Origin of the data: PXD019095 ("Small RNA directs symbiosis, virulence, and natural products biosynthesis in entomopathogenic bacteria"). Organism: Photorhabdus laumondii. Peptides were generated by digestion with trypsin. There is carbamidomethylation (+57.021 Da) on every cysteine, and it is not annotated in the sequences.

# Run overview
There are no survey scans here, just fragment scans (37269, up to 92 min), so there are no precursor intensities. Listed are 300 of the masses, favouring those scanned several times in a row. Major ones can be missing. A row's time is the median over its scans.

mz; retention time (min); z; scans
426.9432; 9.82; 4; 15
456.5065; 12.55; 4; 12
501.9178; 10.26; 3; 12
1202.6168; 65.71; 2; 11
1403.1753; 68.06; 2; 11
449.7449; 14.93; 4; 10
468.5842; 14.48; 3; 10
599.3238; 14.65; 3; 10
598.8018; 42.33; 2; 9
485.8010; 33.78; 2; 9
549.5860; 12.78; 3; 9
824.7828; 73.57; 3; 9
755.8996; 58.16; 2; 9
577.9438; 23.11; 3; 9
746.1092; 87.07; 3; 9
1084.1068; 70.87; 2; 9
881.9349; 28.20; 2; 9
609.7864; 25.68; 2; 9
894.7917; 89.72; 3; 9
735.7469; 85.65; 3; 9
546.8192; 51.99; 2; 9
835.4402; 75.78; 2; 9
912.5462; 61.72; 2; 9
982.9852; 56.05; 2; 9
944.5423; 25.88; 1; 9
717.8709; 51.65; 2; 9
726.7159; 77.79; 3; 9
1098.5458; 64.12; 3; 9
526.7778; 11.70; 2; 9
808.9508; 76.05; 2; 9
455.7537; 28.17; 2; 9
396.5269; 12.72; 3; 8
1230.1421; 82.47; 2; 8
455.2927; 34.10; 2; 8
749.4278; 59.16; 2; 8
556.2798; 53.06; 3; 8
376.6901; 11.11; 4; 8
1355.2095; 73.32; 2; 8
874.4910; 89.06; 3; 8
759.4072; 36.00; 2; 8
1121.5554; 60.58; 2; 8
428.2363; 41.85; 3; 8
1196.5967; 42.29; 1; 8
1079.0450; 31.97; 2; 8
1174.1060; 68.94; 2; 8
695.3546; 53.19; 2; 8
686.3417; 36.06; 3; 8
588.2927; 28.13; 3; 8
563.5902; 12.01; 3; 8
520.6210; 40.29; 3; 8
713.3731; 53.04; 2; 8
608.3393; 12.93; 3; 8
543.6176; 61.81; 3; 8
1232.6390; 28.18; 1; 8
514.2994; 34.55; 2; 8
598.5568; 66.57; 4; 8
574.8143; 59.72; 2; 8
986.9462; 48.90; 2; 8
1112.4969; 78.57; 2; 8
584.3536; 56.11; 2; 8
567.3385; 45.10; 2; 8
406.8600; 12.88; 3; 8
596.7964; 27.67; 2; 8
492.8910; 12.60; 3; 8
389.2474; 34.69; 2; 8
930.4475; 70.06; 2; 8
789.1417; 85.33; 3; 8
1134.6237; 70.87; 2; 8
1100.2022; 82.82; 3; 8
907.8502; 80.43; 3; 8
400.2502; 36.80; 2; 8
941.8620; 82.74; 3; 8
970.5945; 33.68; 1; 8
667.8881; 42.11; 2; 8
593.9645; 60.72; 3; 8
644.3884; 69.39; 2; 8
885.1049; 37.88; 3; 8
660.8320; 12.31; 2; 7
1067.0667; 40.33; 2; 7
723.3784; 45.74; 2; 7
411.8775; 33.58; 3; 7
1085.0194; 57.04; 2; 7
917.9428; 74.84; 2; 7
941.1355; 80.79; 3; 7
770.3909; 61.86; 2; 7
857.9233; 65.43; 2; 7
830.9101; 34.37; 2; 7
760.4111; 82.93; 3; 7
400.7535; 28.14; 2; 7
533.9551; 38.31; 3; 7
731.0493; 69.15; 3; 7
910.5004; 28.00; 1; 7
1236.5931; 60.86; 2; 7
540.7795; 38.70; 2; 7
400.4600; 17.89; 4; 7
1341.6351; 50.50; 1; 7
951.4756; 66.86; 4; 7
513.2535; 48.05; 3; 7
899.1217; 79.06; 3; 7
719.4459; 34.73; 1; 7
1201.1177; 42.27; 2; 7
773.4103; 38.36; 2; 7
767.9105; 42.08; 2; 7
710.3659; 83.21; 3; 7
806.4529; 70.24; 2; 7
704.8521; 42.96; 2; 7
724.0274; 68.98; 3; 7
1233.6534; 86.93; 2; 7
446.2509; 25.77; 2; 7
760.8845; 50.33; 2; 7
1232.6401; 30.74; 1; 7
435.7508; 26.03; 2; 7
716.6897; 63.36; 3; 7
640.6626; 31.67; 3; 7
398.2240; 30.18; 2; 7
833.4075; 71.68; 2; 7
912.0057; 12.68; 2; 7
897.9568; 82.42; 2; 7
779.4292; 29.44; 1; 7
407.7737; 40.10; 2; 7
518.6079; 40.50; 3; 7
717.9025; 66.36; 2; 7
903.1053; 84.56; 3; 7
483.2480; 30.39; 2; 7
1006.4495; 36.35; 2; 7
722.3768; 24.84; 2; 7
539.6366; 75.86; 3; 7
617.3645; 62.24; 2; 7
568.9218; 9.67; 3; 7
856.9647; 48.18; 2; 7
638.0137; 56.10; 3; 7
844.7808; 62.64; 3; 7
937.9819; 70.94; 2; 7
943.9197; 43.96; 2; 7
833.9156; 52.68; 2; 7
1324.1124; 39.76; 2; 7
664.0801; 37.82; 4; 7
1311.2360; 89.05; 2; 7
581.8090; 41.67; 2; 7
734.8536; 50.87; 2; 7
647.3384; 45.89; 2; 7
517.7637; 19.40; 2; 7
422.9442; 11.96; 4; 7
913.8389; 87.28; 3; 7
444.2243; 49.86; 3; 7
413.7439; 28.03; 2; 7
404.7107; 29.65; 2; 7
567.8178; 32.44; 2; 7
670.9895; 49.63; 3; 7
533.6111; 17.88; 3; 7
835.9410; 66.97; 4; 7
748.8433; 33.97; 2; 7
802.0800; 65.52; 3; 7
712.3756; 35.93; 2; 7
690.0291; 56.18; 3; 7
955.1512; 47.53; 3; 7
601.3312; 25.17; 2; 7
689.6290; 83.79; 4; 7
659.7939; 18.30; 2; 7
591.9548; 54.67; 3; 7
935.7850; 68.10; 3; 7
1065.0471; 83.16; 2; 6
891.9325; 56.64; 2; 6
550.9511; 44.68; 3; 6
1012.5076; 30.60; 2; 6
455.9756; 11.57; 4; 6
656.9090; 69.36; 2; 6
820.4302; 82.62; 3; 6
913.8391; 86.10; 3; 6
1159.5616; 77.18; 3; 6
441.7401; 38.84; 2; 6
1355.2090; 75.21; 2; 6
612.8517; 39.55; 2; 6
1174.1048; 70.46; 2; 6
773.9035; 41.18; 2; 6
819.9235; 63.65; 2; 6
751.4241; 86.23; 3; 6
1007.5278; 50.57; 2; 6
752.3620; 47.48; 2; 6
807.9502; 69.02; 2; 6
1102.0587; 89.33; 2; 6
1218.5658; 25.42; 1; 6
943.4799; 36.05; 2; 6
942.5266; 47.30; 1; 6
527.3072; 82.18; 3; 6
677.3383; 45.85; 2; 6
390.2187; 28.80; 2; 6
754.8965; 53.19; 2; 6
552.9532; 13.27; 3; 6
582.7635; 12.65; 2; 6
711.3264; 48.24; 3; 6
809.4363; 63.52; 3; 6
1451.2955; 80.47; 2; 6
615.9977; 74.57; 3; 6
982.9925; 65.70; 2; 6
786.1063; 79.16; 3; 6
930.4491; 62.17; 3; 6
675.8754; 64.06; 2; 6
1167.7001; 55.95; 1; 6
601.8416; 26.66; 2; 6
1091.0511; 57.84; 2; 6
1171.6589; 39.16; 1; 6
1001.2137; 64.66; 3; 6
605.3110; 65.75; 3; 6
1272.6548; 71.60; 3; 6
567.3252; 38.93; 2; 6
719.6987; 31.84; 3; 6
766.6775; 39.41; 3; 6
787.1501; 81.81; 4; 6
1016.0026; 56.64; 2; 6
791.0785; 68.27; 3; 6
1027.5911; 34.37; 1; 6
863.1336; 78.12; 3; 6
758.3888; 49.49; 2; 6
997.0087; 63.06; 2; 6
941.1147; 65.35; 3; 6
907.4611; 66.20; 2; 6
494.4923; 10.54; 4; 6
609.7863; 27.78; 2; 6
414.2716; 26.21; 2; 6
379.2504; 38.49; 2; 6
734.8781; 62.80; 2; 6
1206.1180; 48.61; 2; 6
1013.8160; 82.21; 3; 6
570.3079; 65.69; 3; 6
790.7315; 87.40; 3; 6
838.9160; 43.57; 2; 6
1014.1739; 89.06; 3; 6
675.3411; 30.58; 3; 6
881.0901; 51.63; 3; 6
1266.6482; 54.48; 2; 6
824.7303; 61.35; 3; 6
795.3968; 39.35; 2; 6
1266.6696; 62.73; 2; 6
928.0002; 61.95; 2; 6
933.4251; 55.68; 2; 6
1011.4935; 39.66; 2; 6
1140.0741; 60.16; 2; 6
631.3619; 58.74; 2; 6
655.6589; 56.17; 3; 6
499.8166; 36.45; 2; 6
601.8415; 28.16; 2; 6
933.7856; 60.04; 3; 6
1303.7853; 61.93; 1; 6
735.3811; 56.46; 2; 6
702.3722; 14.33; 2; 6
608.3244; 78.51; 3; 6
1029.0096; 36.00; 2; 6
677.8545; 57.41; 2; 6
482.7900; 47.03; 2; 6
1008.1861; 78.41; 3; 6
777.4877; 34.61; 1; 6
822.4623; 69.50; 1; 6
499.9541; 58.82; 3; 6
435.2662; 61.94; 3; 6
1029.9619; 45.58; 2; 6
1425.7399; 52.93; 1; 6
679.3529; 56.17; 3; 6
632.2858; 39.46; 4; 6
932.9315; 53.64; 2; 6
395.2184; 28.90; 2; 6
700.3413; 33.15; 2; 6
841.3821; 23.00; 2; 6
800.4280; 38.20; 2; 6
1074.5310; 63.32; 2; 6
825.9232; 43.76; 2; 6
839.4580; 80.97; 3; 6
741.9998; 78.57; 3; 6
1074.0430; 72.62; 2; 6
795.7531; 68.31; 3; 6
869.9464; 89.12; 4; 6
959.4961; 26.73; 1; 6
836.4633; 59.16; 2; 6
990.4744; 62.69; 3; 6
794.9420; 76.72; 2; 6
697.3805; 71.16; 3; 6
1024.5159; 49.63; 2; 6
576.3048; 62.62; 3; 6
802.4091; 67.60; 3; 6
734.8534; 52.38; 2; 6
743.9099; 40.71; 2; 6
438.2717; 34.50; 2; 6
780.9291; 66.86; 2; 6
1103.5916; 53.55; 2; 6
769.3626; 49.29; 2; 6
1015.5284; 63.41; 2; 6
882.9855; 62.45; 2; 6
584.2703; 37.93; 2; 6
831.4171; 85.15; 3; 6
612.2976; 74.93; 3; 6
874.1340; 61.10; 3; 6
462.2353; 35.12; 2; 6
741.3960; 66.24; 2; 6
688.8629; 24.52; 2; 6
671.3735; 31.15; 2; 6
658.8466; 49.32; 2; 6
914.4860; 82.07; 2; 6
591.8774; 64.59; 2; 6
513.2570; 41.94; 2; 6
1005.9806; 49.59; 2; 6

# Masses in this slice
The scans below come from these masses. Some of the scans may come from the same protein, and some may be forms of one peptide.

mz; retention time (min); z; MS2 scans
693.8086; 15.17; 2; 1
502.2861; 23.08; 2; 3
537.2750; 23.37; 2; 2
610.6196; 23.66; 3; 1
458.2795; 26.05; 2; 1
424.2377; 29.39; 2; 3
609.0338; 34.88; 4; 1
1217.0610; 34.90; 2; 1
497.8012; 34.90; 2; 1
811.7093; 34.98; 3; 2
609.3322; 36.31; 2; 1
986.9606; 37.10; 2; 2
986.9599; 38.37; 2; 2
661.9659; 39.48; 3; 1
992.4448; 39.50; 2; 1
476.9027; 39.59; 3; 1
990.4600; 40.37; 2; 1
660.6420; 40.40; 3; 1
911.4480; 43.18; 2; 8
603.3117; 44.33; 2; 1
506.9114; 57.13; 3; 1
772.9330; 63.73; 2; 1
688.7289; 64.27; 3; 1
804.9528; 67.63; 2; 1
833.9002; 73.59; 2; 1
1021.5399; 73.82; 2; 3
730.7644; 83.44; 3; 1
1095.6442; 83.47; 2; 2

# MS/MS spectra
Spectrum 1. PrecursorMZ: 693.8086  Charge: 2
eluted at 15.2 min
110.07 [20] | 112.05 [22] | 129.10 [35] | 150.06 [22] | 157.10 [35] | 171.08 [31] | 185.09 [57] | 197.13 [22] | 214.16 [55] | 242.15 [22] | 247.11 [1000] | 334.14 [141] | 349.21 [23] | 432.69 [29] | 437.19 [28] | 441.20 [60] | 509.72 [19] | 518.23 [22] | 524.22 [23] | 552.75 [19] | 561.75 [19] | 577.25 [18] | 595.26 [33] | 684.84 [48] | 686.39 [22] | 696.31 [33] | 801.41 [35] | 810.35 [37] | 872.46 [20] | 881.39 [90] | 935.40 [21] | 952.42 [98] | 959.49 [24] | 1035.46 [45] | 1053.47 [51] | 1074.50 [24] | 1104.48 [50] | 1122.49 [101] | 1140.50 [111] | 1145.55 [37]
Ranking: not identified

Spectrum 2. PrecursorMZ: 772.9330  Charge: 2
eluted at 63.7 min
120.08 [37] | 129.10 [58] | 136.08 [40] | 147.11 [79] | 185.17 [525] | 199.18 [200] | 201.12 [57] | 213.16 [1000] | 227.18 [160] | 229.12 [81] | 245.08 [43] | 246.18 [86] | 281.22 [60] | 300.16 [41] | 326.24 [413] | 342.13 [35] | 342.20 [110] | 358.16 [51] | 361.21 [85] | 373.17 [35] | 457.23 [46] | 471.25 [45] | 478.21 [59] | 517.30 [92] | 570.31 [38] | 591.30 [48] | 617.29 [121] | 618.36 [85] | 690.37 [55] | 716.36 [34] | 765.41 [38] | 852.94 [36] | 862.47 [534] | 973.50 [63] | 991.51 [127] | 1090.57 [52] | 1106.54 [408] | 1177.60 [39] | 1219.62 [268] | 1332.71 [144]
Ranking:
1. VLLLDEPFTGVDVK, probability 0.99
From: Manganese/iron ABC transporter ATP-binding protein (GPY51_20590, A0A6L9JPA4)
Fragment ions: 120.08 imm F, 129.10 y1-H2O, 147.11 y1, 185.17 a2, 199.18 internal LL-CO, 201.12 internal LD-CO, 213.16 b2, 227.18 internal LL, 229.12 internal LD, 245.08 internal DE, 246.18 y2, 326.24 b3, 342.13 internal DEP, 342.20 internal LLD, 358.16 internal LDE, 361.21 y3, 373.17 internal TGVD, 471.25 internal LLDE, 517.30 y5, 617.29 internal PFTGVD, 765.41 y7, 862.47 y8, 973.50 y9-H2O, 991.51 y9, 1106.54 y10, 1219.62 y11, 1332.71 y12

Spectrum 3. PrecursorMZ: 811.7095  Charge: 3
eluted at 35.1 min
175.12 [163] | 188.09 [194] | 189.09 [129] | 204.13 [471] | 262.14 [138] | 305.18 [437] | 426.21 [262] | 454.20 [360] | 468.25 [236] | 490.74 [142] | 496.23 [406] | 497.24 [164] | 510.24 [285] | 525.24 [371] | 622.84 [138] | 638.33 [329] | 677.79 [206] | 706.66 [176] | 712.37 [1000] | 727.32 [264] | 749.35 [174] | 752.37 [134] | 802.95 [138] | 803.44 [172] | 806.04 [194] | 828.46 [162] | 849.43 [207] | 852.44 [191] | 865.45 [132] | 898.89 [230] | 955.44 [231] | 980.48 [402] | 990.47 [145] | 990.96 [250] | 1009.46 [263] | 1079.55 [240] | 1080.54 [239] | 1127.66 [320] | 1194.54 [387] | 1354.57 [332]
Ranking:
1. STAGHALNLDVCGQCHPFYTGK, probability 0.99
From: Large ribosomal subunit protein bL31 (rpmE, Q7MYC6)
Fragment ions: 189.09 b2, 204.13 y2, 305.18 y3, 426.21 a5, 454.20 b5, 468.25 y4, 490.74 b10++, 496.23 y8-H2O++, 497.24 a6, 525.24 b6, 638.33 b7, 677.79 y11++, 712.37 y6, 727.32 y12++, 752.37 b8, 806.04 parent-NH3+++, 849.43 y7, 865.45 b9, 980.48 b10, 990.47 y17++, 990.96 y17++ iso1, 1009.46 y8, 1079.55 b11, 1080.54 b11 iso1, 1194.54 y10, 1354.57 y11

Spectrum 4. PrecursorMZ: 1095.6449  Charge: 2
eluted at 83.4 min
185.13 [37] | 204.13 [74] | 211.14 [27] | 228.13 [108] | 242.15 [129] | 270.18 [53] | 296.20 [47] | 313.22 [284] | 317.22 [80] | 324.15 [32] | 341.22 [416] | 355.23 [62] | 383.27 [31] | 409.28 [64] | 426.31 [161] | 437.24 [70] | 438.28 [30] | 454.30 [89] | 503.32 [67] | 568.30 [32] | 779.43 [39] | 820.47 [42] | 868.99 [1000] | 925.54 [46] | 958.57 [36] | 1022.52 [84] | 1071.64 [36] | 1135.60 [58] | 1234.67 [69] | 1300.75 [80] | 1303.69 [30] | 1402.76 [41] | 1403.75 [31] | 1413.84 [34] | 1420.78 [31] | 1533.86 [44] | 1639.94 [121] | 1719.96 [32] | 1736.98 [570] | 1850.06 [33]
Ranking:
1. LAGVLPPEITQLQDIVSVLGK, probability 0.99
From: Uncharacterized protein (GPY51_12190, A0A6L9JP83)
Fragment ions: 185.13 b2, 204.13 y2, 211.14 internal LP, 228.13 internal AGV, 242.15 b3, 270.18 internal GVL, 313.22 a4, 317.22 y3, 324.15 internal PPE, 341.22 b4, 426.31 a5, 437.24 internal LPPE, 454.30 b5, 503.32 y5, 820.47 y15++, 868.99 y16++, 925.54 y17++, 958.57 y9, 1071.64 y10, 1300.75 y12, 1413.84 y13, 1639.94 y15, 1719.96 y16-NH3, 1736.98 y16, 1850.06 y17

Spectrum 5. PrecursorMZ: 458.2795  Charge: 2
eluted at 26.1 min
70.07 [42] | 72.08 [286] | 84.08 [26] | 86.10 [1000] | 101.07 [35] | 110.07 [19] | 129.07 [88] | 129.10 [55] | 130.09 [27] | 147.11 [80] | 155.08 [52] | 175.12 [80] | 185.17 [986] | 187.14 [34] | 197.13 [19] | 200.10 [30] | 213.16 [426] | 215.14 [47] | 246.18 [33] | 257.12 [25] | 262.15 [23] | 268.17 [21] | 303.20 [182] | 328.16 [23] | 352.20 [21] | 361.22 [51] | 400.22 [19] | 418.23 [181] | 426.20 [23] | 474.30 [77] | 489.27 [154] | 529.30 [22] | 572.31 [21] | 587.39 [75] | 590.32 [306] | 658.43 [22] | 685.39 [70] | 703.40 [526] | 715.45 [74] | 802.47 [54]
Ranking:
1. IVDNLLTK, probability 0.80
2. something else, probability 0.20
From: Phosphotransferase RcsD (rcsD, A0A6L9JKJ1), if the peptide is right
Fragment ions: 72.08 imm V, 84.08 imm K-NH3, 86.10 imm L/I, 129.10 y1-H2O, 130.09 y1-NH3, 147.11 y1, 185.17 a2, 187.14 internal LT-CO, 197.13 internal LT-H2O, 213.16 b2, 215.14 internal LT, 352.20 y6++, 685.39 y6-H2O, 703.40 y6, 802.47 y7
Probably mixed in: AGAGALLVSR (2+), giving 129.07 b2, 175.12 y1, 200.10 b3, 257.12 b4, 262.15 y2, 328.16 b5, 361.22 y3, 474.30 y4, 587.39 y5, 658.43 y6, 715.45 y7

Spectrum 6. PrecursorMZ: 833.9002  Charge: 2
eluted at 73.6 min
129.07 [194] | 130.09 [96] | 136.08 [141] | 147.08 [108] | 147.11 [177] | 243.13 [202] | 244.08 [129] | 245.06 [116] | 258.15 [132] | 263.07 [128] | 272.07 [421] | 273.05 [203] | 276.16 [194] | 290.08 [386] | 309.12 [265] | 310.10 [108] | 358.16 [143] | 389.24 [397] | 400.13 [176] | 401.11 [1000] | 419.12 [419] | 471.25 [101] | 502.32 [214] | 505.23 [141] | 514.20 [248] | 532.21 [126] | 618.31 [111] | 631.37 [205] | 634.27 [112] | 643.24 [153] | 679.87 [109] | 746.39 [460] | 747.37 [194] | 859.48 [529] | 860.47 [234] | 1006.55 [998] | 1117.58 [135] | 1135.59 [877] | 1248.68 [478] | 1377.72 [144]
Ranking: unknown

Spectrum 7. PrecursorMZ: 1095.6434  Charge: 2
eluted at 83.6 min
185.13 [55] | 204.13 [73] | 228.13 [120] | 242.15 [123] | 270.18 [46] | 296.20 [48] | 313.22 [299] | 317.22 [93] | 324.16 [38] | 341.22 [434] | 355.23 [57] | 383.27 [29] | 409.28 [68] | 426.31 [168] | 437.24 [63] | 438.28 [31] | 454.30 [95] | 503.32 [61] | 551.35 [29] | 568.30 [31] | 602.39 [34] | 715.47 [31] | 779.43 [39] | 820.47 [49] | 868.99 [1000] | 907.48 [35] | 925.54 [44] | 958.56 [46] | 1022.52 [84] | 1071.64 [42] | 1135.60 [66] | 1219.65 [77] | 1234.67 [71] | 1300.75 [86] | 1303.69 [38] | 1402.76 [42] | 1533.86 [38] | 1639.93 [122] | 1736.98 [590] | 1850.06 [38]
Same precursor as scan 4 and at about the same time. Shared peaks include scan 4's y10, y12, y15, y15++, y16, y16++, y17 and y17++.
Ranking:
1. LAGVLPPEITQLQDIVSVLGK, probability 0.99
From: Uncharacterized protein (GPY51_12190, A0A6L9JP83)
Fragment ions: 185.13 b2, 204.13 y2, 228.13 internal AGV, 242.15 b3, 270.18 internal GVL, 313.22 a4, 317.22 y3, 324.16 internal PPE, 341.22 b4, 426.31 a5, 437.24 internal LPPE, 454.30 b5, 503.32 y5, 551.35 b6, 602.39 y6, 715.47 y7, 820.47 y15++, 868.99 y16++, 925.54 y17++, 958.56 y9, 1071.64 y10, 1300.75 y12, 1639.93 y15, 1736.98 y16, 1850.06 y17

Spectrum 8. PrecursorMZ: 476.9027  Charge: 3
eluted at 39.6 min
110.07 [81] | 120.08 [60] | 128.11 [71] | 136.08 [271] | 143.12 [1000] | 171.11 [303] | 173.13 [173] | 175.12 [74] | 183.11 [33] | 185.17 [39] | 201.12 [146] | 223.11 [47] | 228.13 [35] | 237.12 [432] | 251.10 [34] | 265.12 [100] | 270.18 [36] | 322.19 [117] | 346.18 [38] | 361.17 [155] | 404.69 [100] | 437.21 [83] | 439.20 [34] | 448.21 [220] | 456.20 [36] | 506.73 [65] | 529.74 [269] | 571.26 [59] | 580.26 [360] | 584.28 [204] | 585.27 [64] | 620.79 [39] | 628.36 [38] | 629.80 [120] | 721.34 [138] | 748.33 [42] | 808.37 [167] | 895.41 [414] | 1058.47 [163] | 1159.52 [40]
Ranking:
1. GLVTYSSHFDRF, probability 0.99
From: GNAT family N-acetyltransferase (GPY51_10175, A0A6L9JRB3)
Fragment ions: 110.07 imm H, 120.08 imm F, 136.08 imm Y, 143.12 a2, 171.11 b2, 173.13 internal VT-CO, 183.11 internal VT-H2O, 201.12 internal VT, 223.11 internal YS-CO, 237.12 internal TY-CO, 251.10 internal YS, 265.12 internal TY, 270.18 b3, 322.19 y2, 361.17 y5++, 404.69 y6++, 437.21 y3, 439.20 y7-H2O++, 448.21 y7++, 529.74 y8++, 571.26 y9-H2O++, 580.26 y9++, 584.28 y4, 620.79 y10-H2O++, 629.80 y10++, 721.34 y5, 808.37 y6, 895.41 y7, 1058.47 y8, 1159.52 y9

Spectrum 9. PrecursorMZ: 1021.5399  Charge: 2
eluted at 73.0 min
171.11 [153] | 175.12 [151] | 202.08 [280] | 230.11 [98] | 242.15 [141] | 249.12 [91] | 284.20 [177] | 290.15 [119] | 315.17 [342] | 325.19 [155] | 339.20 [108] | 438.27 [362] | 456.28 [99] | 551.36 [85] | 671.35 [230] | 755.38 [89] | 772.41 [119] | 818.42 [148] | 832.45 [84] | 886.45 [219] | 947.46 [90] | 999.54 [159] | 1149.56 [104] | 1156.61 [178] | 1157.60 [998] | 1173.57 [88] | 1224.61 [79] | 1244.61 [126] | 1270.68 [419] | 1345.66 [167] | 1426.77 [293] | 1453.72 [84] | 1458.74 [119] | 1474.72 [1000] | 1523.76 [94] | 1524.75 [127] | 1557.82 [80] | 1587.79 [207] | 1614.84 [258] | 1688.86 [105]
Ranking: unassigned

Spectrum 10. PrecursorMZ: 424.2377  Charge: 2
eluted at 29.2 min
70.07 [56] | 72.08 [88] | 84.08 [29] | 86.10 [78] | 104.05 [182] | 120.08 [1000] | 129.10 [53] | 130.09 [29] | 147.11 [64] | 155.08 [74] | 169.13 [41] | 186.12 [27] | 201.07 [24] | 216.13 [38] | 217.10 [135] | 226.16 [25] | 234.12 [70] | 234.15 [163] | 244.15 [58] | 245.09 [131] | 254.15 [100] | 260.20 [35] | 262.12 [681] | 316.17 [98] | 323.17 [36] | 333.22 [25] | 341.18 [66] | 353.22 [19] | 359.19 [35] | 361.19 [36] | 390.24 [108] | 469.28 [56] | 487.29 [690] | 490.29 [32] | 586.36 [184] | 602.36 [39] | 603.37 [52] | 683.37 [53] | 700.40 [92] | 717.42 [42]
Ranking:
1. FNVPGVSK, probability 0.99
From: Large ribosomal subunit protein bL31 (rpmE, Q7MYC6)
Fragment ions: 70.07 imm P, 72.08 imm V, 84.08 imm K-NH3, 120.08 imm F, 129.10 y1-H2O, 130.09 y1-NH3, 147.11 y1, 155.08 internal PG, 216.13 y2-H2O, 234.12 a2, 234.15 y2, 244.15 y5++, 245.09 b2-NH3, 254.15 internal VPG, 262.12 b2, 333.22 y3, 341.18 internal PGVS, 353.22 internal VPGV, 361.19 b3, 390.24 y4, 469.28 y5-H2O, 487.29 y5, 586.36 y6, 700.40 y7

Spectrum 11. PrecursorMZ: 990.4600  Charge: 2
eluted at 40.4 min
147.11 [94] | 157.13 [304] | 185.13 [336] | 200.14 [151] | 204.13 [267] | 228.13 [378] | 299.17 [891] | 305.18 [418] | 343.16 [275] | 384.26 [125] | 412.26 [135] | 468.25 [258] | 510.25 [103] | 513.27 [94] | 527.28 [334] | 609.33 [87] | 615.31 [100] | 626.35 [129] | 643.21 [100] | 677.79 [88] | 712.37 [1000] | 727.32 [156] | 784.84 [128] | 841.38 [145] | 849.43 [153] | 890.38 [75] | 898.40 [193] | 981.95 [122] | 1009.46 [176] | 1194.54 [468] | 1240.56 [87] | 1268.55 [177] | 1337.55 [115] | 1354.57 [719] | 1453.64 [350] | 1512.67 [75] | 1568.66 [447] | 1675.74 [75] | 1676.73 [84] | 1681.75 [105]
Against scan 3, this peptide measures about 453.20 Da lighter. Shared peaks include that scan's y4, y6, y7, y8, y10, y11, y11++ and y12++. Moved by the same mass: scan 3's b7 to 185.13 (b2 here), b8 to 299.17 (b3 here), b9 to 412.26 (b4 here), b10 to 527.28 (b5 here), b11 to 626.35 (b6 here).
Ranking:
1. ALNLDVCGQCHPFYTGK, probability 0.99
From: Large ribosomal subunit protein bL31 (rpmE, Q7MYC6)
Fragment ions: 147.11 y1, 157.13 a2, 185.13 b2, 200.14 internal LN-CO, 204.13 y2, 228.13 internal LN, 299.17 b3, 305.18 y3, 343.16 internal NLD, 384.26 a4, 412.26 b4, 468.25 y4, 510.25 b5-NH3, 527.28 b5, 609.33 b6-NH3, 615.31 y5, 626.35 b6, 677.79 y11++, 712.37 y6, 727.32 y12++, 784.84 y13++, 841.38 y14++, 849.43 y7, 898.40 y15++, 981.95 parent-NH3++, 1009.46 y8, 1194.54 y10, 1240.56 a11, 1268.55 b11, 1337.55 y11-NH3, 1354.57 y11, 1453.64 y12, 1512.67 b13, 1568.66 y13, 1675.74 b14, 1676.73 b14 iso1, 1681.75 y14

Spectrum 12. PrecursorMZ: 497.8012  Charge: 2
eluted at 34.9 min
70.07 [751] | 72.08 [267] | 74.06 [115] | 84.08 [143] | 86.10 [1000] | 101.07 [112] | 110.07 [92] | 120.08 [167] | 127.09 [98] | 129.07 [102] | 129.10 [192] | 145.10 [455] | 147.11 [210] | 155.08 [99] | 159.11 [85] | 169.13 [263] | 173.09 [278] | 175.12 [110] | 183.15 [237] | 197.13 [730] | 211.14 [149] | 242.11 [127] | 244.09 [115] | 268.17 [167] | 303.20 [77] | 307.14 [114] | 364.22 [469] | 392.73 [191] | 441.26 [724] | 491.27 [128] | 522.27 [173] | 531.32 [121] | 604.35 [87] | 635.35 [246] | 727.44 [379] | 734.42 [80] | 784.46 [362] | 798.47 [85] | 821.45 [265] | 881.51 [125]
Ranking:
1. IPPEIANLK, probability 0.80
2. LPALPENLK, probability 0.05
The evidence is split between these peptides.
From: Uncharacterized protein (GPY51_12190, A0A6L9JP83), if the peptide is right
Fragment ions, assuming the first: 70.07 imm P, 84.08 imm K-NH3, 86.10 imm L/I, 129.10 y1-H2O, 147.11 y1, 183.15 a2, 211.14 b2, 392.73 y7++, 441.26 y8++, 784.46 y7, 881.51 y8
Probably mixed in: TASVLAFER (2+), giving 173.09 b2, 175.12 y1, 522.27 y4, 635.35 y5, 734.42 y6, 821.45 y7

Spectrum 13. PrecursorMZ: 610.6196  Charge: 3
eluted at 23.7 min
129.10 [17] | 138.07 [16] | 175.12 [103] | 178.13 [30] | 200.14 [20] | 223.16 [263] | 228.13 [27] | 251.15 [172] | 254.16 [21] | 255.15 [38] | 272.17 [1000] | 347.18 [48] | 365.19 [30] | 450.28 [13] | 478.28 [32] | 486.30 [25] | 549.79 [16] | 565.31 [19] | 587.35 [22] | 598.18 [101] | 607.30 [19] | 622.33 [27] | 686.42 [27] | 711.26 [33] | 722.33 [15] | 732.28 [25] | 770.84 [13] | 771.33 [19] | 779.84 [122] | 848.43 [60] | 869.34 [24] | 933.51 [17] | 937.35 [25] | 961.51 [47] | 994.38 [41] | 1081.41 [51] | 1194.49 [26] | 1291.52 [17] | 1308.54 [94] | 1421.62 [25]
Ranking:
1. HINLSGPELHDDDDPR, probability 0.99
From: Manganese/iron ABC transporter ATP-binding protein (GPY51_20590, A0A6L9JPA4)
Fragment ions: 175.12 y1, 200.14 internal IN-CO, 223.16 a2, 228.13 internal IN, 251.15 b2, 254.16 y2-H2O, 255.15 y2-NH3, 272.17 y2, 347.18 b3-H2O, 365.19 b3, 450.28 a4, 478.28 b4, 549.79 b10++, 565.31 b5, 607.30 b11++, 622.33 b6, 722.33 b13++, 732.28 y6, 770.84 b14-H2O++, 771.33 b14-NH3++, 779.84 b14++, 848.43 b8, 869.34 y7, 933.51 a9, 961.51 b9

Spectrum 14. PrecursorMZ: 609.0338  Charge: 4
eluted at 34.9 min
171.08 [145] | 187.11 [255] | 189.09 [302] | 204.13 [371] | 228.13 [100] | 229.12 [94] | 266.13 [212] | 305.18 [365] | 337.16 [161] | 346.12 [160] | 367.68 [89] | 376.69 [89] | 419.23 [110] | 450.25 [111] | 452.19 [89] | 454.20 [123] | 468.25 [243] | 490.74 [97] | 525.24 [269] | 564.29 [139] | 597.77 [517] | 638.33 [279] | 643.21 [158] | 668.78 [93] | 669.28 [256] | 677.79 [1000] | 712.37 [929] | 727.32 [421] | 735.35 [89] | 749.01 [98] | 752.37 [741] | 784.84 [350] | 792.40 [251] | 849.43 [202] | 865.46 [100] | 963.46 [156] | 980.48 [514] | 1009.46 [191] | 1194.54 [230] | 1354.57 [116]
Same neutral mass as scan 3, at another charge and at about the same time. The peaks in common include that scan's y4, y6, y7, y8, y10, y11, y11++ and y12++.
Ranking:
1. STAGHALNLDVCGQCHPFYTGK, probability 0.99
From: Large ribosomal subunit protein bL31 (rpmE, Q7MYC6)
Fragment ions: 171.08 b2-H2O, 187.11 y2-NH3, 189.09 b2, 204.13 y2, 228.13 internal LN, 229.12 internal LD, 266.13 internal AGH, 305.18 y3, 337.16 internal AGHA, 346.12 internal CGQ, 367.68 b8-H2O++, 376.69 b8++, 452.19 y11+++, 454.20 b5, 468.25 y4, 490.74 b10++, 525.24 b6, 597.77 y10++, 638.33 b7, 668.78 y11-H2O++, 669.28 y11-NH3++, 677.79 y11++, 712.37 y6, 727.32 y12++, 735.35 b8-NH3, 749.01 y20+++, 752.37 b8, 784.84 y13++, 849.43 y7, 865.46 b9, 963.46 b10-NH3, 980.48 b10, 1009.46 y8, 1194.54 y10, 1354.57 y11

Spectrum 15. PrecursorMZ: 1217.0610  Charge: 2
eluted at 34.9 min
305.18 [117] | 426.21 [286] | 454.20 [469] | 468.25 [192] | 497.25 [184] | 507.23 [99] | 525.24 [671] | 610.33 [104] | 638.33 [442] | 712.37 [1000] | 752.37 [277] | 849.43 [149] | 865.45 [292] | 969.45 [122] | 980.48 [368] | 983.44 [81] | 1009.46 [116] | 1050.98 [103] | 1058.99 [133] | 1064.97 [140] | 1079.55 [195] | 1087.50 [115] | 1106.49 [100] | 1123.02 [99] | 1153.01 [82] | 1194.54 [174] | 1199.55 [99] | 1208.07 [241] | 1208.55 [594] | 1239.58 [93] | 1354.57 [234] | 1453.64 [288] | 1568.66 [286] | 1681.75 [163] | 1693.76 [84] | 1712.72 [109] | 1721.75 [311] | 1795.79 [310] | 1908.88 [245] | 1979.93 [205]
Same neutral mass as scan 3, at another charge and at about the same time. Shared peaks include that scan's b11, y3, y4, y6, y7, y8, y10 and y11.
Ranking:
1. STAGHALNLDVCGQCHPFYTGK, probability 0.99
From: Large ribosomal subunit protein bL31 (rpmE, Q7MYC6)
Fragment ions: 305.18 y3, 426.21 a5, 454.20 b5, 468.25 y4, 497.25 a6, 507.23 b6-H2O, 525.24 b6, 610.33 a7, 638.33 b7, 712.37 y6, 752.37 b8, 849.43 y7, 865.45 b9, 980.48 b10, 983.44 b18++, 1009.46 y8, 1058.99 y18++, 1064.97 b19++, 1079.55 b11, 1087.50 y19++, 1106.49 b20-H2O++, 1123.02 y20++, 1194.54 y10, 1208.55 parent-NH3++, 1239.58 b12, 1354.57 y11, 1453.64 y12, 1568.66 y13, 1681.75 y14, 1693.76 a16, 1721.75 b16, 1795.79 y15, 1908.88 y16, 1979.93 y17

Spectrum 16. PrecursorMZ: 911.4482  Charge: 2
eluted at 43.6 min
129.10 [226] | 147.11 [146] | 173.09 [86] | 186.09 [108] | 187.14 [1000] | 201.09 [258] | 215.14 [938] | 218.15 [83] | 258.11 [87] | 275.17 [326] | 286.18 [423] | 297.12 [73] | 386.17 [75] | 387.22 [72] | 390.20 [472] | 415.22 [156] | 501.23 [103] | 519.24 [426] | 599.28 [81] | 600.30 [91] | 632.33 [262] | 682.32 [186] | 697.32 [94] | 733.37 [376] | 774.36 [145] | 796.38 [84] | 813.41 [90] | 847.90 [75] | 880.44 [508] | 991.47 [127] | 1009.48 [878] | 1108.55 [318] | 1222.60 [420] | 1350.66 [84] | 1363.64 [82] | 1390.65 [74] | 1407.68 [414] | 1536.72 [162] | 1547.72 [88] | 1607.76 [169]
Ranking: unknown

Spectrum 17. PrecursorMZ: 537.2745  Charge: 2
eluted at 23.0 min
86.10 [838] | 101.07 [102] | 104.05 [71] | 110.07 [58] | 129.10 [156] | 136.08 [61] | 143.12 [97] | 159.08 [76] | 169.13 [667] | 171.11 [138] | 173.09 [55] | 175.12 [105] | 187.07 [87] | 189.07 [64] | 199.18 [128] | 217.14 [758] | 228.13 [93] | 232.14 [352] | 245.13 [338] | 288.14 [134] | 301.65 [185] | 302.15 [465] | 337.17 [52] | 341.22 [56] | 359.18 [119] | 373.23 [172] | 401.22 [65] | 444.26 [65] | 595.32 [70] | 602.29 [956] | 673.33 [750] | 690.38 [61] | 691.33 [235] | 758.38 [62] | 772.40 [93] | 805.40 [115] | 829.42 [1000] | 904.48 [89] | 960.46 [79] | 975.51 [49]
Ranking: unknown

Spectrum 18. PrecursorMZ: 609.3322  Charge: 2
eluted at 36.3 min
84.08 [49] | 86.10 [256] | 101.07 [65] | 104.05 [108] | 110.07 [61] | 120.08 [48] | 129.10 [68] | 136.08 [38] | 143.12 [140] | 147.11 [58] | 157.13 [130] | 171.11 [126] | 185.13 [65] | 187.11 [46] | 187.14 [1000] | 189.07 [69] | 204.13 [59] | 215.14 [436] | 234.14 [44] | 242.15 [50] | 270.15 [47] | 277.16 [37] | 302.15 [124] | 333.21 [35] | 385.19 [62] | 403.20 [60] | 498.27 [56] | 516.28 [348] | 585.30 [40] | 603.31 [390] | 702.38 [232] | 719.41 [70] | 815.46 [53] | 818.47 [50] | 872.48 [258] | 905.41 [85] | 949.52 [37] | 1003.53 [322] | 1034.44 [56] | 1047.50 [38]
Ranking:
1. TIMGLVSPSQGK, probability 0.99
From: Manganese/iron ABC transporter ATP-binding protein (GPY51_20590, A0A6L9JPA4)
Fragment ions: 84.08 imm K-NH3, 86.10 imm L/I, 101.07 imm Q, 104.05 imm M, 129.10 y1-H2O, 143.12 internal GL-CO, 147.11 y1, 171.11 internal GL, 187.11 y2-NH3, 187.14 a2, 189.07 internal MG, 204.13 y2, 215.14 b2, 302.15 internal IMG, 385.19 b4-H2O, 403.20 b4, 498.27 b5-H2O, 585.30 y6-H2O, 603.31 y6, 815.46 y8, 872.48 y9, 1003.53 y10

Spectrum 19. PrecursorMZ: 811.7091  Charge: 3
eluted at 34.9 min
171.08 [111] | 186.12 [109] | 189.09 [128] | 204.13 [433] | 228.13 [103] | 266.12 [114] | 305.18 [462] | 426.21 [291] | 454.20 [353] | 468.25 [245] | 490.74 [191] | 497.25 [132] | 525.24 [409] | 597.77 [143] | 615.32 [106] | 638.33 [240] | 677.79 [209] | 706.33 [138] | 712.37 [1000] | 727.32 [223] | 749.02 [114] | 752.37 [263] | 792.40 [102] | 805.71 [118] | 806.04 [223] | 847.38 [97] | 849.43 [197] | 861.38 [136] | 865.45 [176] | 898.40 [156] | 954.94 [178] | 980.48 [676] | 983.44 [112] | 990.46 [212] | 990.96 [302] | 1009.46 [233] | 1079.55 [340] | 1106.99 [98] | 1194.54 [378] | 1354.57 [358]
Same neutral mass as scan 14, at another charge and at about the same time. Shared peaks include scan 14's y7, y8, y10, y10++, y11, y11++, y12++ and y20+++.
Ranking:
1. STAGHALNLDVCGQCHPFYTGK, probability 0.99
From: Large ribosomal subunit protein bL31 (rpmE, Q7MYC6)
Fragment ions: 171.08 b2-H2O, 186.12 y2-H2O, 189.09 b2, 204.13 y2, 228.13 internal LN, 266.12 internal AGH, 305.18 y3, 426.21 a5, 454.20 b5, 468.25 y4, 490.74 b10++, 497.25 a6, 525.24 b6, 597.77 y10++, 615.32 y5, 638.33 b7, 677.79 y11++, 712.37 y6, 727.32 y12++, 749.02 y20+++, 752.37 b8, 805.71 parent-H2O+++, 806.04 parent-NH3+++, 849.43 y7, 861.38 b16++, 865.45 b9, 898.40 y15++, 954.94 y16++, 980.48 b10, 983.44 b18++, 990.46 y17++, 990.96 y17++ iso1, 1009.46 y8, 1079.55 b11, 1106.99 b20-NH3++, 1194.54 y10, 1354.57 y11

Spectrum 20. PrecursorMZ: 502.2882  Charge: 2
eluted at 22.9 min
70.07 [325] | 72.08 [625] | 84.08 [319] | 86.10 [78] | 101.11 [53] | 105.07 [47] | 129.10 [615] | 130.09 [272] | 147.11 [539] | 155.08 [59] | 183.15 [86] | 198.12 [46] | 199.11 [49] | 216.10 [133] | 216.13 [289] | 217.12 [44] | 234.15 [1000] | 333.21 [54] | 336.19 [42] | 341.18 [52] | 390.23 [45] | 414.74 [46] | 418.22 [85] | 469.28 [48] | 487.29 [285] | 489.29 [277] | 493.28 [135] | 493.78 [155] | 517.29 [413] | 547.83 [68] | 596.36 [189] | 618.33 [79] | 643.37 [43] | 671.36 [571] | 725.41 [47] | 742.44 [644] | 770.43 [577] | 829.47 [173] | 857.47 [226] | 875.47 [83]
Relative to scan 10, this peptide measures about 156.10 Da heavier. The peaks in common include scan 10's y1, y2, y3, y4 and y5. Moved by the same mass: that scan's b2 to 418.22 (b3 here), b3 to 517.29 (b4 here).
Ranking:
1. RFNVPGVSK, probability 0.99
From: Large ribosomal subunit protein bL31 (rpmE, Q7MYC6)
Fragment ions: 70.07 imm P, 72.08 imm V, 84.08 imm K-NH3, 101.11 imm K, 129.10 y1-H2O, 130.09 y1-NH3, 147.11 y1, 155.08 internal PG, 216.13 y2-H2O, 217.12 y2-NH3, 234.15 y2, 333.21 y3, 336.19 b6++, 341.18 internal PGVS, 390.23 y4, 418.22 b3, 469.28 y5-H2O, 487.29 y5, 489.29 a4, 493.28 parent-H2O++, 493.78 parent-NH3++, 517.29 b4, 643.37 a6, 671.36 b6, 742.44 a7, 770.43 b7, 829.47 a8, 857.47 b8

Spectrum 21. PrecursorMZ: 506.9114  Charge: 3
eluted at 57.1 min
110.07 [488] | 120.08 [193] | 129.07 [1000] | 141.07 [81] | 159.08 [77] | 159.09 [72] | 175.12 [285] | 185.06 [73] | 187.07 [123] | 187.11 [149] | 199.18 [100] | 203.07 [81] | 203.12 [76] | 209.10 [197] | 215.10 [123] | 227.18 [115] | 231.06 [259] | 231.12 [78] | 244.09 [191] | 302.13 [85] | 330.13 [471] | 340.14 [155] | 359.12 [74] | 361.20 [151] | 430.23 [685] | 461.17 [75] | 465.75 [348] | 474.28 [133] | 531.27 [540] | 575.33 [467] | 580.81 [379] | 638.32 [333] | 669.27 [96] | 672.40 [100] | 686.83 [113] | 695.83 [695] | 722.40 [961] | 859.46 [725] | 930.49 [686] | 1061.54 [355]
Ranking:
1. GADDVMAHFTLWR, probability 0.99
From: 5-amino-6-(5-phospho-D-ribitylamino)uracil phosphatase YigB (yigB, A0A6L9JJ10)
Fragment ions: 110.07 imm H, 120.08 imm F, 129.07 b2, 159.08 internal AD-CO, 159.09 imm W, 175.12 y1, 187.07 internal AD, 187.11 internal DV-CO, 203.07 internal DD-CO, 203.12 internal VM-CO, 209.10 internal AH, 215.10 internal DV, 231.06 internal DD, 231.12 internal VM, 244.09 b3, 330.13 internal DDV, 340.14 internal MAH, 359.12 b4, 361.20 y2, 430.23 y6++, 461.17 internal DDVM, 465.75 y7++, 474.28 y3, 531.27 y8++, 575.33 y4, 580.81 y9++, 638.32 y10++, 686.83 y11-H2O++, 695.83 y11++, 722.40 y5, 859.46 y6, 930.49 y7, 1061.54 y8

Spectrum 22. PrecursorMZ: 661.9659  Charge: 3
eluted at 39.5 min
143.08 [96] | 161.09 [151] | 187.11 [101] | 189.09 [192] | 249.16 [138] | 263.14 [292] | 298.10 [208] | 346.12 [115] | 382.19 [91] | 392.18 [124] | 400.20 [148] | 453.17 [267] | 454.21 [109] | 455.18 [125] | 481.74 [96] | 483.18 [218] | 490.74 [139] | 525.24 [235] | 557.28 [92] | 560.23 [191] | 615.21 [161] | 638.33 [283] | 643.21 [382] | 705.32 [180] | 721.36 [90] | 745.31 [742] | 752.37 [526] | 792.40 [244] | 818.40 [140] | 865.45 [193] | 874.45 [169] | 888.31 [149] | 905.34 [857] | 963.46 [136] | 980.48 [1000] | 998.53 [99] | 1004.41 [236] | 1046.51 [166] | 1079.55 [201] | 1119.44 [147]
Against scan 19, the neutral mass is about 449.23 Da lighter. Shared peaks include scan 19's b5, b6, b7, b8, b9, b10, b10++ and b11. Shifted by that mass: that scan's y6 to 263.14 (y2 here), y7 to 400.20 (y3 here), y8 to 560.23 (y4 here), y10 to 745.31 (y6 here), y11 to 905.34 (y7 here).
Ranking:
1. STAGHALNLDVCGQCHPF, probability 0.99
From: Large ribosomal subunit protein bL31 (rpmE, Q7MYC6)
Fragment ions: 161.09 a2, 189.09 b2, 263.14 y2, 298.10 internal CH, 346.12 internal CGQ, 382.19 y3-H2O, 400.20 y3, 453.17 y7++, 454.21 b5, 481.74 b10-H2O++, 483.18 internal GQCH, 490.74 b10++, 525.24 b6, 560.23 y4, 638.33 b7, 745.31 y6, 752.37 b8, 865.45 b9, 888.31 y7-NH3, 905.34 y7, 963.46 b10-NH3, 980.48 b10, 1004.41 y8, 1079.55 b11, 1119.44 y9

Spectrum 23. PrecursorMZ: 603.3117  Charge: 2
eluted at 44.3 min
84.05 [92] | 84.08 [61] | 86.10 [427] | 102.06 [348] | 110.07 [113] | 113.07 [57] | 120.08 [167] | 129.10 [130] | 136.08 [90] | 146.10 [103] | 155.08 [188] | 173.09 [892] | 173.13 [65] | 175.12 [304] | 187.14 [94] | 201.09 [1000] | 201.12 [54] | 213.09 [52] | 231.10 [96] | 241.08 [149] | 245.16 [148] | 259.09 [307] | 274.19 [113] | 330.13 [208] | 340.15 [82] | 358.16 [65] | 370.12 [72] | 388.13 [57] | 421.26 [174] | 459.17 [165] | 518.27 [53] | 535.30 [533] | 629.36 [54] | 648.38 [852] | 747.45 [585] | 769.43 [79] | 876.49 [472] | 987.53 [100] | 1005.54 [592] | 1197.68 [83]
Ranking:
1. AEEEVLNFVR, probability 0.99
From: 5-amino-6-(5-phospho-D-ribitylamino)uracil phosphatase YigB (yigB, A0A6L9JJ10)
Fragment ions: 84.05 imm E-H2O, 86.10 imm L/I, 102.06 imm E, 120.08 imm F, 173.09 a2, 175.12 y1, 201.09 b2, 231.10 internal EE-CO, 241.08 internal EE-H2O, 259.09 internal EE, 274.19 y2, 330.13 b3, 340.15 internal EEV-H2O, 358.16 internal EEV, 370.12 internal EEE-H2O, 388.13 internal EEE, 421.26 y3, 459.17 b4, 518.27 y4-NH3, 535.30 y4, 648.38 y5, 747.45 y6, 876.49 y7, 987.53 y8-H2O, 1005.54 y8

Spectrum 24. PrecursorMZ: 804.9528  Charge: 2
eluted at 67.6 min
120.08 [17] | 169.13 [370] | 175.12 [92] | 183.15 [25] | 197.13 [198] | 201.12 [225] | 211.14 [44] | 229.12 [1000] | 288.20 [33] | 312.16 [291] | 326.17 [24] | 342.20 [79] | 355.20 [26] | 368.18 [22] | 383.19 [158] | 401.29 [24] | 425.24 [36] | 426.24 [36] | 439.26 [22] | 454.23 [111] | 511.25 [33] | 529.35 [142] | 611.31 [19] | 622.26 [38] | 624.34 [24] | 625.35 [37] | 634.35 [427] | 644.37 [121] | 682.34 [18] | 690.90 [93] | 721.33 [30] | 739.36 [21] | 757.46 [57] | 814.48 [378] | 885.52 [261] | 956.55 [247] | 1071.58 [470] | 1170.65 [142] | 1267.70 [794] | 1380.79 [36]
Ranking:
1. VEIPVDAAGIDQLLR, probability 0.99
From: GNAT family N-acetyltransferase (GPY51_10175, A0A6L9JRB3)
Fragment ions: 169.13 internal PV-CO, 175.12 y1, 183.15 internal IP-CO, 197.13 internal PV, 201.12 a2, 211.14 internal IP, 229.12 b2, 288.20 y2, 312.16 internal PVD, 342.20 b3, 383.19 internal PVDA, 401.29 y3, 425.24 internal IPVD, 439.26 b4, 454.23 internal PVDAA, 511.25 internal PVDAAG, 529.35 y4, 625.35 y12-H2O++, 634.35 y12++, 644.37 y5, 690.90 y13++, 757.46 y6, 814.48 y7, 885.52 y8, 956.55 y9, 1071.58 y10, 1170.65 y11, 1267.70 y12, 1380.79 y13

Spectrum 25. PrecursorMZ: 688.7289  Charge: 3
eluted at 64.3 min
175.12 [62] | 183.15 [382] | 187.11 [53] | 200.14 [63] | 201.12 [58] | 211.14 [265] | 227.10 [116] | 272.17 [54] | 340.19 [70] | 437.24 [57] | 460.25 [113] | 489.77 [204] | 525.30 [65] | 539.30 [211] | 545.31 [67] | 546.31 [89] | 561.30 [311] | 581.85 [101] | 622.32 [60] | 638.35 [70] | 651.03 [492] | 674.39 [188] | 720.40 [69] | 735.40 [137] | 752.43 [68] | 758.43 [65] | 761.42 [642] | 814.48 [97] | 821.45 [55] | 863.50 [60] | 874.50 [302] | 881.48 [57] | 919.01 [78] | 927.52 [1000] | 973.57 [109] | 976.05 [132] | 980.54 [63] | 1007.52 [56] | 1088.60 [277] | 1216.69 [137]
Ranking:
1. IPPEIANLKDVISLTSTPR, probability 0.99
From: Uncharacterized protein (GPY51_12190, A0A6L9JP83)
Fragment ions: 175.12 y1, 183.15 a2, 201.12 internal IS, 211.14 b2, 227.10 internal PE, 272.17 y2, 340.19 internal PEI, 437.24 b4, 460.25 y4, 546.31 b10++, 561.30 y5, 622.32 internal PPEIAN, 638.35 internal PEIANL, 651.03 y18+++, 674.39 y6, 735.40 b7, 761.42 y7, 814.48 y15++, 874.50 y8, 919.01 y17-NH3++, 927.52 y17++, 973.57 y9, 976.05 y18++, 1088.60 y10, 1216.69 y11

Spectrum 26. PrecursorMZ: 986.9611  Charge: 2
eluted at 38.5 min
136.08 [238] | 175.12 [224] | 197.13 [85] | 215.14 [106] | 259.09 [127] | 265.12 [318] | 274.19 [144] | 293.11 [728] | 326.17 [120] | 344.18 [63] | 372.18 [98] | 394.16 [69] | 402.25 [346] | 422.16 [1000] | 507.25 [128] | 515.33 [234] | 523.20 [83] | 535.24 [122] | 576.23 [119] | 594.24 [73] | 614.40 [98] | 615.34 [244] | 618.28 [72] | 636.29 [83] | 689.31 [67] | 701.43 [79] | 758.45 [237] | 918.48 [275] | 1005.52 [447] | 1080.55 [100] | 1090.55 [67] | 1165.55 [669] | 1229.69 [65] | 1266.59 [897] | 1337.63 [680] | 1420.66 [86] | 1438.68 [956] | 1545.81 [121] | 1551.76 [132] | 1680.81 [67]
Ranking:
1. YEEITATCSCGSVIQVR, probability 0.99
From: Large ribosomal subunit protein bL31 (rpmE, Q7MYC6)
Fragment ions: 136.08 imm Y, 175.12 y1, 197.13 internal IT-H2O, 215.14 internal IT, 259.09 internal EE, 265.12 a2, 274.19 y2, 293.11 b2, 326.17 internal EIT-H2O, 344.18 internal EIT, 372.18 internal EEI, 394.16 a3, 402.25 y3, 422.16 b3, 507.25 a4, 515.33 y4, 535.24 b4, 614.40 y5, 618.28 b5-H2O, 636.29 b5, 689.31 b6-H2O, 701.43 y6, 758.45 y7, 918.48 y8, 1005.52 y9, 1165.55 y10, 1266.59 y11, 1337.63 y12, 1420.66 y13-H2O, 1438.68 y13, 1551.76 y14, 1680.81 y15

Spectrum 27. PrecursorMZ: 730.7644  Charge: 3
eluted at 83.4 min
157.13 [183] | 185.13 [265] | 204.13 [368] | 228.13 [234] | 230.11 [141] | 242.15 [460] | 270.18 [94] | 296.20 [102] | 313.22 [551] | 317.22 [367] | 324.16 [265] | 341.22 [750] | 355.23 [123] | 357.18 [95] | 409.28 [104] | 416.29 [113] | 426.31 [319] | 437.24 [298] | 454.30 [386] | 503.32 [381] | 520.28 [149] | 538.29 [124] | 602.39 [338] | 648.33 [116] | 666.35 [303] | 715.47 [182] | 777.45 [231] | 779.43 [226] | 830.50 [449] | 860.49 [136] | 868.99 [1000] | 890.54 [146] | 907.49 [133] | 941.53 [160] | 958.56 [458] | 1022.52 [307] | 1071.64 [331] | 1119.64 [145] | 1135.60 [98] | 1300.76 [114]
The same neutral mass as scan 7, at another charge and at about the same time. The peaks in common include scan 7's y3, y5, y6, y7, y9, y10, y12 and y16++.
Ranking:
1. LAGVLPPEITQLQDIVSVLGK, probability 0.99
From: Uncharacterized protein (GPY51_12190, A0A6L9JP83)
Fragment ions: 157.13 a2, 185.13 b2, 204.13 y2, 228.13 internal AGV, 230.11 internal TQ, 242.15 b3, 270.18 internal GVL, 313.22 a4, 317.22 y3, 324.16 internal PPE, 341.22 b4, 357.18 internal LQD, 416.29 y4, 426.31 a5, 437.24 internal LPPE, 454.30 b5, 503.32 y5, 538.29 internal PPEIT, 602.39 y6, 666.35 internal PPEITQ, 715.47 y7, 777.45 b8, 830.50 y8, 860.49 y16-NH3++, 868.99 y16++, 890.54 b9, 941.53 y9-NH3, 958.56 y9, 1071.64 y10, 1119.64 b11, 1300.76 y12

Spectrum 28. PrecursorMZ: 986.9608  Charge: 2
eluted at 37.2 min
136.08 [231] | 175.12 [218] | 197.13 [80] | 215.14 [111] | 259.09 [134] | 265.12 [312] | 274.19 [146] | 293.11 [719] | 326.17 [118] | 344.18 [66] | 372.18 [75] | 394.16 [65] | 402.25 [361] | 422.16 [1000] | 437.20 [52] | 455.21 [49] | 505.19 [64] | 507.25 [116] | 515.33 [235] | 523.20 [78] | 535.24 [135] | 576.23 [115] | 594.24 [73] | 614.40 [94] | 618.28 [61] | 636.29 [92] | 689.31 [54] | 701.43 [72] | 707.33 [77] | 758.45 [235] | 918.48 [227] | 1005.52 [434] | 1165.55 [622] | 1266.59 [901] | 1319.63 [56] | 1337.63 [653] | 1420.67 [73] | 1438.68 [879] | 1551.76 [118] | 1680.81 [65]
The same precursor as scan 26. Shared peaks include that scan's y8, y9, y10, y11, y12, y13, y14 and y15.
Ranking:
1. YEEITATCSCGSVIQVR, probability 0.99
From: Large ribosomal subunit protein bL31 (rpmE, Q7MYC6)
Fragment ions: 136.08 imm Y, 175.12 y1, 197.13 internal IT-H2O, 215.14 internal IT, 259.09 internal EE, 265.12 a2, 274.19 y2, 293.11 b2, 326.17 internal EIT-H2O, 344.18 internal EIT, 372.18 internal EEI, 394.16 a3, 402.25 y3, 422.16 b3, 507.25 a4, 515.33 y4, 535.24 b4, 614.40 y5, 618.28 b5-H2O, 636.29 b5, 689.31 b6-H2O, 701.43 y6, 707.33 b6, 758.45 y7, 918.48 y8, 1005.52 y9, 1165.55 y10, 1266.59 y11, 1319.63 y12-H2O, 1337.63 y12, 1420.67 y13-H2O, 1438.68 y13, 1551.76 y14, 1680.81 y15

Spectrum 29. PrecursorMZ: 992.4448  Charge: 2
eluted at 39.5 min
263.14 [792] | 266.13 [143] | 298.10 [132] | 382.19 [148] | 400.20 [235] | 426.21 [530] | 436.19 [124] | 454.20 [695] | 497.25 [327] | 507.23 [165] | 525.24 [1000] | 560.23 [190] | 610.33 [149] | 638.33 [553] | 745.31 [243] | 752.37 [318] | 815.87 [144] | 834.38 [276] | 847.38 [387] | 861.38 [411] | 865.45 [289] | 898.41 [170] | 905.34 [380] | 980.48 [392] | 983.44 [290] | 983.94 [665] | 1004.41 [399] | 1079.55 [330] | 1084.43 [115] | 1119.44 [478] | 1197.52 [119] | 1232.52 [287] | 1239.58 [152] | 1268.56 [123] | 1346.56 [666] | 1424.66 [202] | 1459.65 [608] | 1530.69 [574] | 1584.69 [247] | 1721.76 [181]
The same neutral mass as scan 22, at another charge and at about the same time. Recurring here: scan 22's b11, y2, y3, y4, y6, y7, y8 and y9.
Ranking:
1. STAGHALNLDVCGQCHPF, probability 0.99
From: Large ribosomal subunit protein bL31 (rpmE, Q7MYC6)
Fragment ions: 263.14 y2, 266.13 internal AGH, 298.10 internal CH, 382.19 y3-H2O, 400.20 y3, 426.21 a5, 436.19 b5-H2O, 454.20 b5, 497.25 a6, 507.23 b6-H2O, 525.24 b6, 560.23 y4, 610.33 a7, 638.33 b7, 745.31 y6, 752.37 b8, 834.38 y14++, 861.38 b16++, 865.45 b9, 898.41 y16++, 905.34 y7, 980.48 b10, 983.44 parent-H2O++, 983.94 parent-NH3++, 1004.41 y8, 1079.55 b11, 1119.44 y9, 1232.52 y10, 1239.58 b12, 1346.56 y11, 1424.66 b14, 1459.65 y12, 1530.69 y13, 1584.69 b15, 1721.76 b16

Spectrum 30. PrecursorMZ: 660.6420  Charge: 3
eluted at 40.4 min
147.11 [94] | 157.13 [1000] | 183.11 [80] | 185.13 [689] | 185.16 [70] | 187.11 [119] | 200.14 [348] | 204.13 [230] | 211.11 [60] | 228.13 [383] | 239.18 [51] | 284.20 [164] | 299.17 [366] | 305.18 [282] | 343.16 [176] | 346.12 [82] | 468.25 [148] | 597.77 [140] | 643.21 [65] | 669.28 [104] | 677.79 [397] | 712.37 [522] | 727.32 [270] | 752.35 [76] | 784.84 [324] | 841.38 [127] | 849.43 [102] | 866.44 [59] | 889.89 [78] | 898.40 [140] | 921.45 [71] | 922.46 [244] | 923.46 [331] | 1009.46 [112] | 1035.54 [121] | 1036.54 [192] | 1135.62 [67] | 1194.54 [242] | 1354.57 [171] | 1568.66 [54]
The same neutral mass as scan 11, in a different charge state and at about the same time. The peaks in common include scan 11's y10, y11, y11++, y12++, y13, y13++, y14++ and y15++.
Ranking:
1. ALNLDVCGQCHPFYTGK, probability 0.99
From: Large ribosomal subunit protein bL31 (rpmE, Q7MYC6)
Fragment ions: 147.11 y1, 157.13 a2, 185.13 b2, 187.11 y2-NH3, 200.14 internal LN-CO, 204.13 y2, 228.13 internal LN, 299.17 b3, 305.18 y3, 343.16 internal NLD, 346.12 internal CGQ, 468.25 y4, 597.77 y10++, 669.28 y11-NH3++, 677.79 y11++, 712.37 y6, 727.32 y12++, 784.84 y13++, 841.38 y14++, 849.43 y7, 889.89 y15-NH3++, 898.40 y15++, 1009.46 y8, 1194.54 y10, 1354.57 y11, 1568.66 y13

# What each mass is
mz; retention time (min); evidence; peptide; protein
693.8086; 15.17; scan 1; no label; -
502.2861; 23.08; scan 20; RFNVPGVSK; rpmE
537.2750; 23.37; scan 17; no label; -
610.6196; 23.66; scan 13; HINLSGPELHDDDDPR; Manganese/iron ABC transporter ATP-binding protein (A0A6L9JPA4)
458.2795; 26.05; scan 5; IVDNLLTK (uncertain); rcsD, if the peptide is right
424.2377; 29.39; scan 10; FNVPGVSK; rpmE
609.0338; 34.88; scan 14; STAGHALNLDVCGQCHPFYTGK; rpmE
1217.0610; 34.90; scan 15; STAGHALNLDVCGQCHPFYTGK; rpmE
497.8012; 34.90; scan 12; IPPEIANLK (uncertain); Uncharacterized protein (A0A6L9JP83), if the peptide is right
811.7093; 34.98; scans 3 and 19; STAGHALNLDVCGQCHPFYTGK; rpmE
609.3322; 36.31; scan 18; TIMGLVSPSQGK; Manganese/iron ABC transporter ATP-binding protein (A0A6L9JPA4)
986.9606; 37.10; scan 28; YEEITATCSCGSVIQVR; rpmE
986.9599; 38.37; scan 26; YEEITATCSCGSVIQVR; rpmE
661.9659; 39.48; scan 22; STAGHALNLDVCGQCHPF; rpmE
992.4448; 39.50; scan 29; STAGHALNLDVCGQCHPF; rpmE
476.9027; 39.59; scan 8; GLVTYSSHFDRF; GNAT family N-acetyltransferase (A0A6L9JRB3)
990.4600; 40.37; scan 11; ALNLDVCGQCHPFYTGK; rpmE
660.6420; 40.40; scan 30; ALNLDVCGQCHPFYTGK; rpmE
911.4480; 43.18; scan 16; no label; -
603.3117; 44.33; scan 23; AEEEVLNFVR; yigB
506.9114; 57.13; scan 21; GADDVMAHFTLWR; yigB
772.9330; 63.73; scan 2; VLLLDEPFTGVDVK; Manganese/iron ABC transporter ATP-binding protein (A0A6L9JPA4)
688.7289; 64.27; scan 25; IPPEIANLKDVISLTSTPR; Uncharacterized protein (A0A6L9JP83)
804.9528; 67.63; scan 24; VEIPVDAAGIDQLLR; GNAT family N-acetyltransferase (A0A6L9JRB3)
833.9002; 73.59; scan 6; no label; -
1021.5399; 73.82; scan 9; no label; -
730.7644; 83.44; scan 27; LAGVLPPEITQLQDIVSVLGK; Uncharacterized protein (A0A6L9JP83)
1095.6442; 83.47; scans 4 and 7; LAGVLPPEITQLQDIVSVLGK; Uncharacterized protein (A0A6L9JP83)

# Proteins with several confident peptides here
- Scans 2, 13 and 18: 3 peptides of Manganese/iron ABC transporter ATP-binding protein (GPY51_20590, A0A6L9JPA4). These scans cover residues 57-68, 168-181 and 249-264 of its 298 residues.
- Scans 3, 10, 11, 14, 15, 19, 20, 22, 26, 28, 29 and 30: 6 peptides of Large ribosomal subunit protein bL31 (rpmE, Q7MYC6). These scans cover residues 9-47 and 63-71 of its 71 residues.
- Scans 4, 7, 25 and 27: 2 peptides of Uncharacterized protein (GPY51_12190, A0A6L9JP83). These scans cover residues 178-198 and 386-404 of its 430 residues. Scan 12 may belong here too.
- Scans 8 and 24: 2 peptides of GNAT family N-acetyltransferase (GPY51_10175, A0A6L9JRB3). These scans cover residues 5-19 and 156-167 of its 167 residues.
- Scans 21 and 23: 2 peptides of 5-amino-6-(5-phospho-D-ribitylamino)uracil phosphatase YigB (yigB, A0A6L9JJ10). These scans cover residues 31-40 and 97-109 of its 238 residues.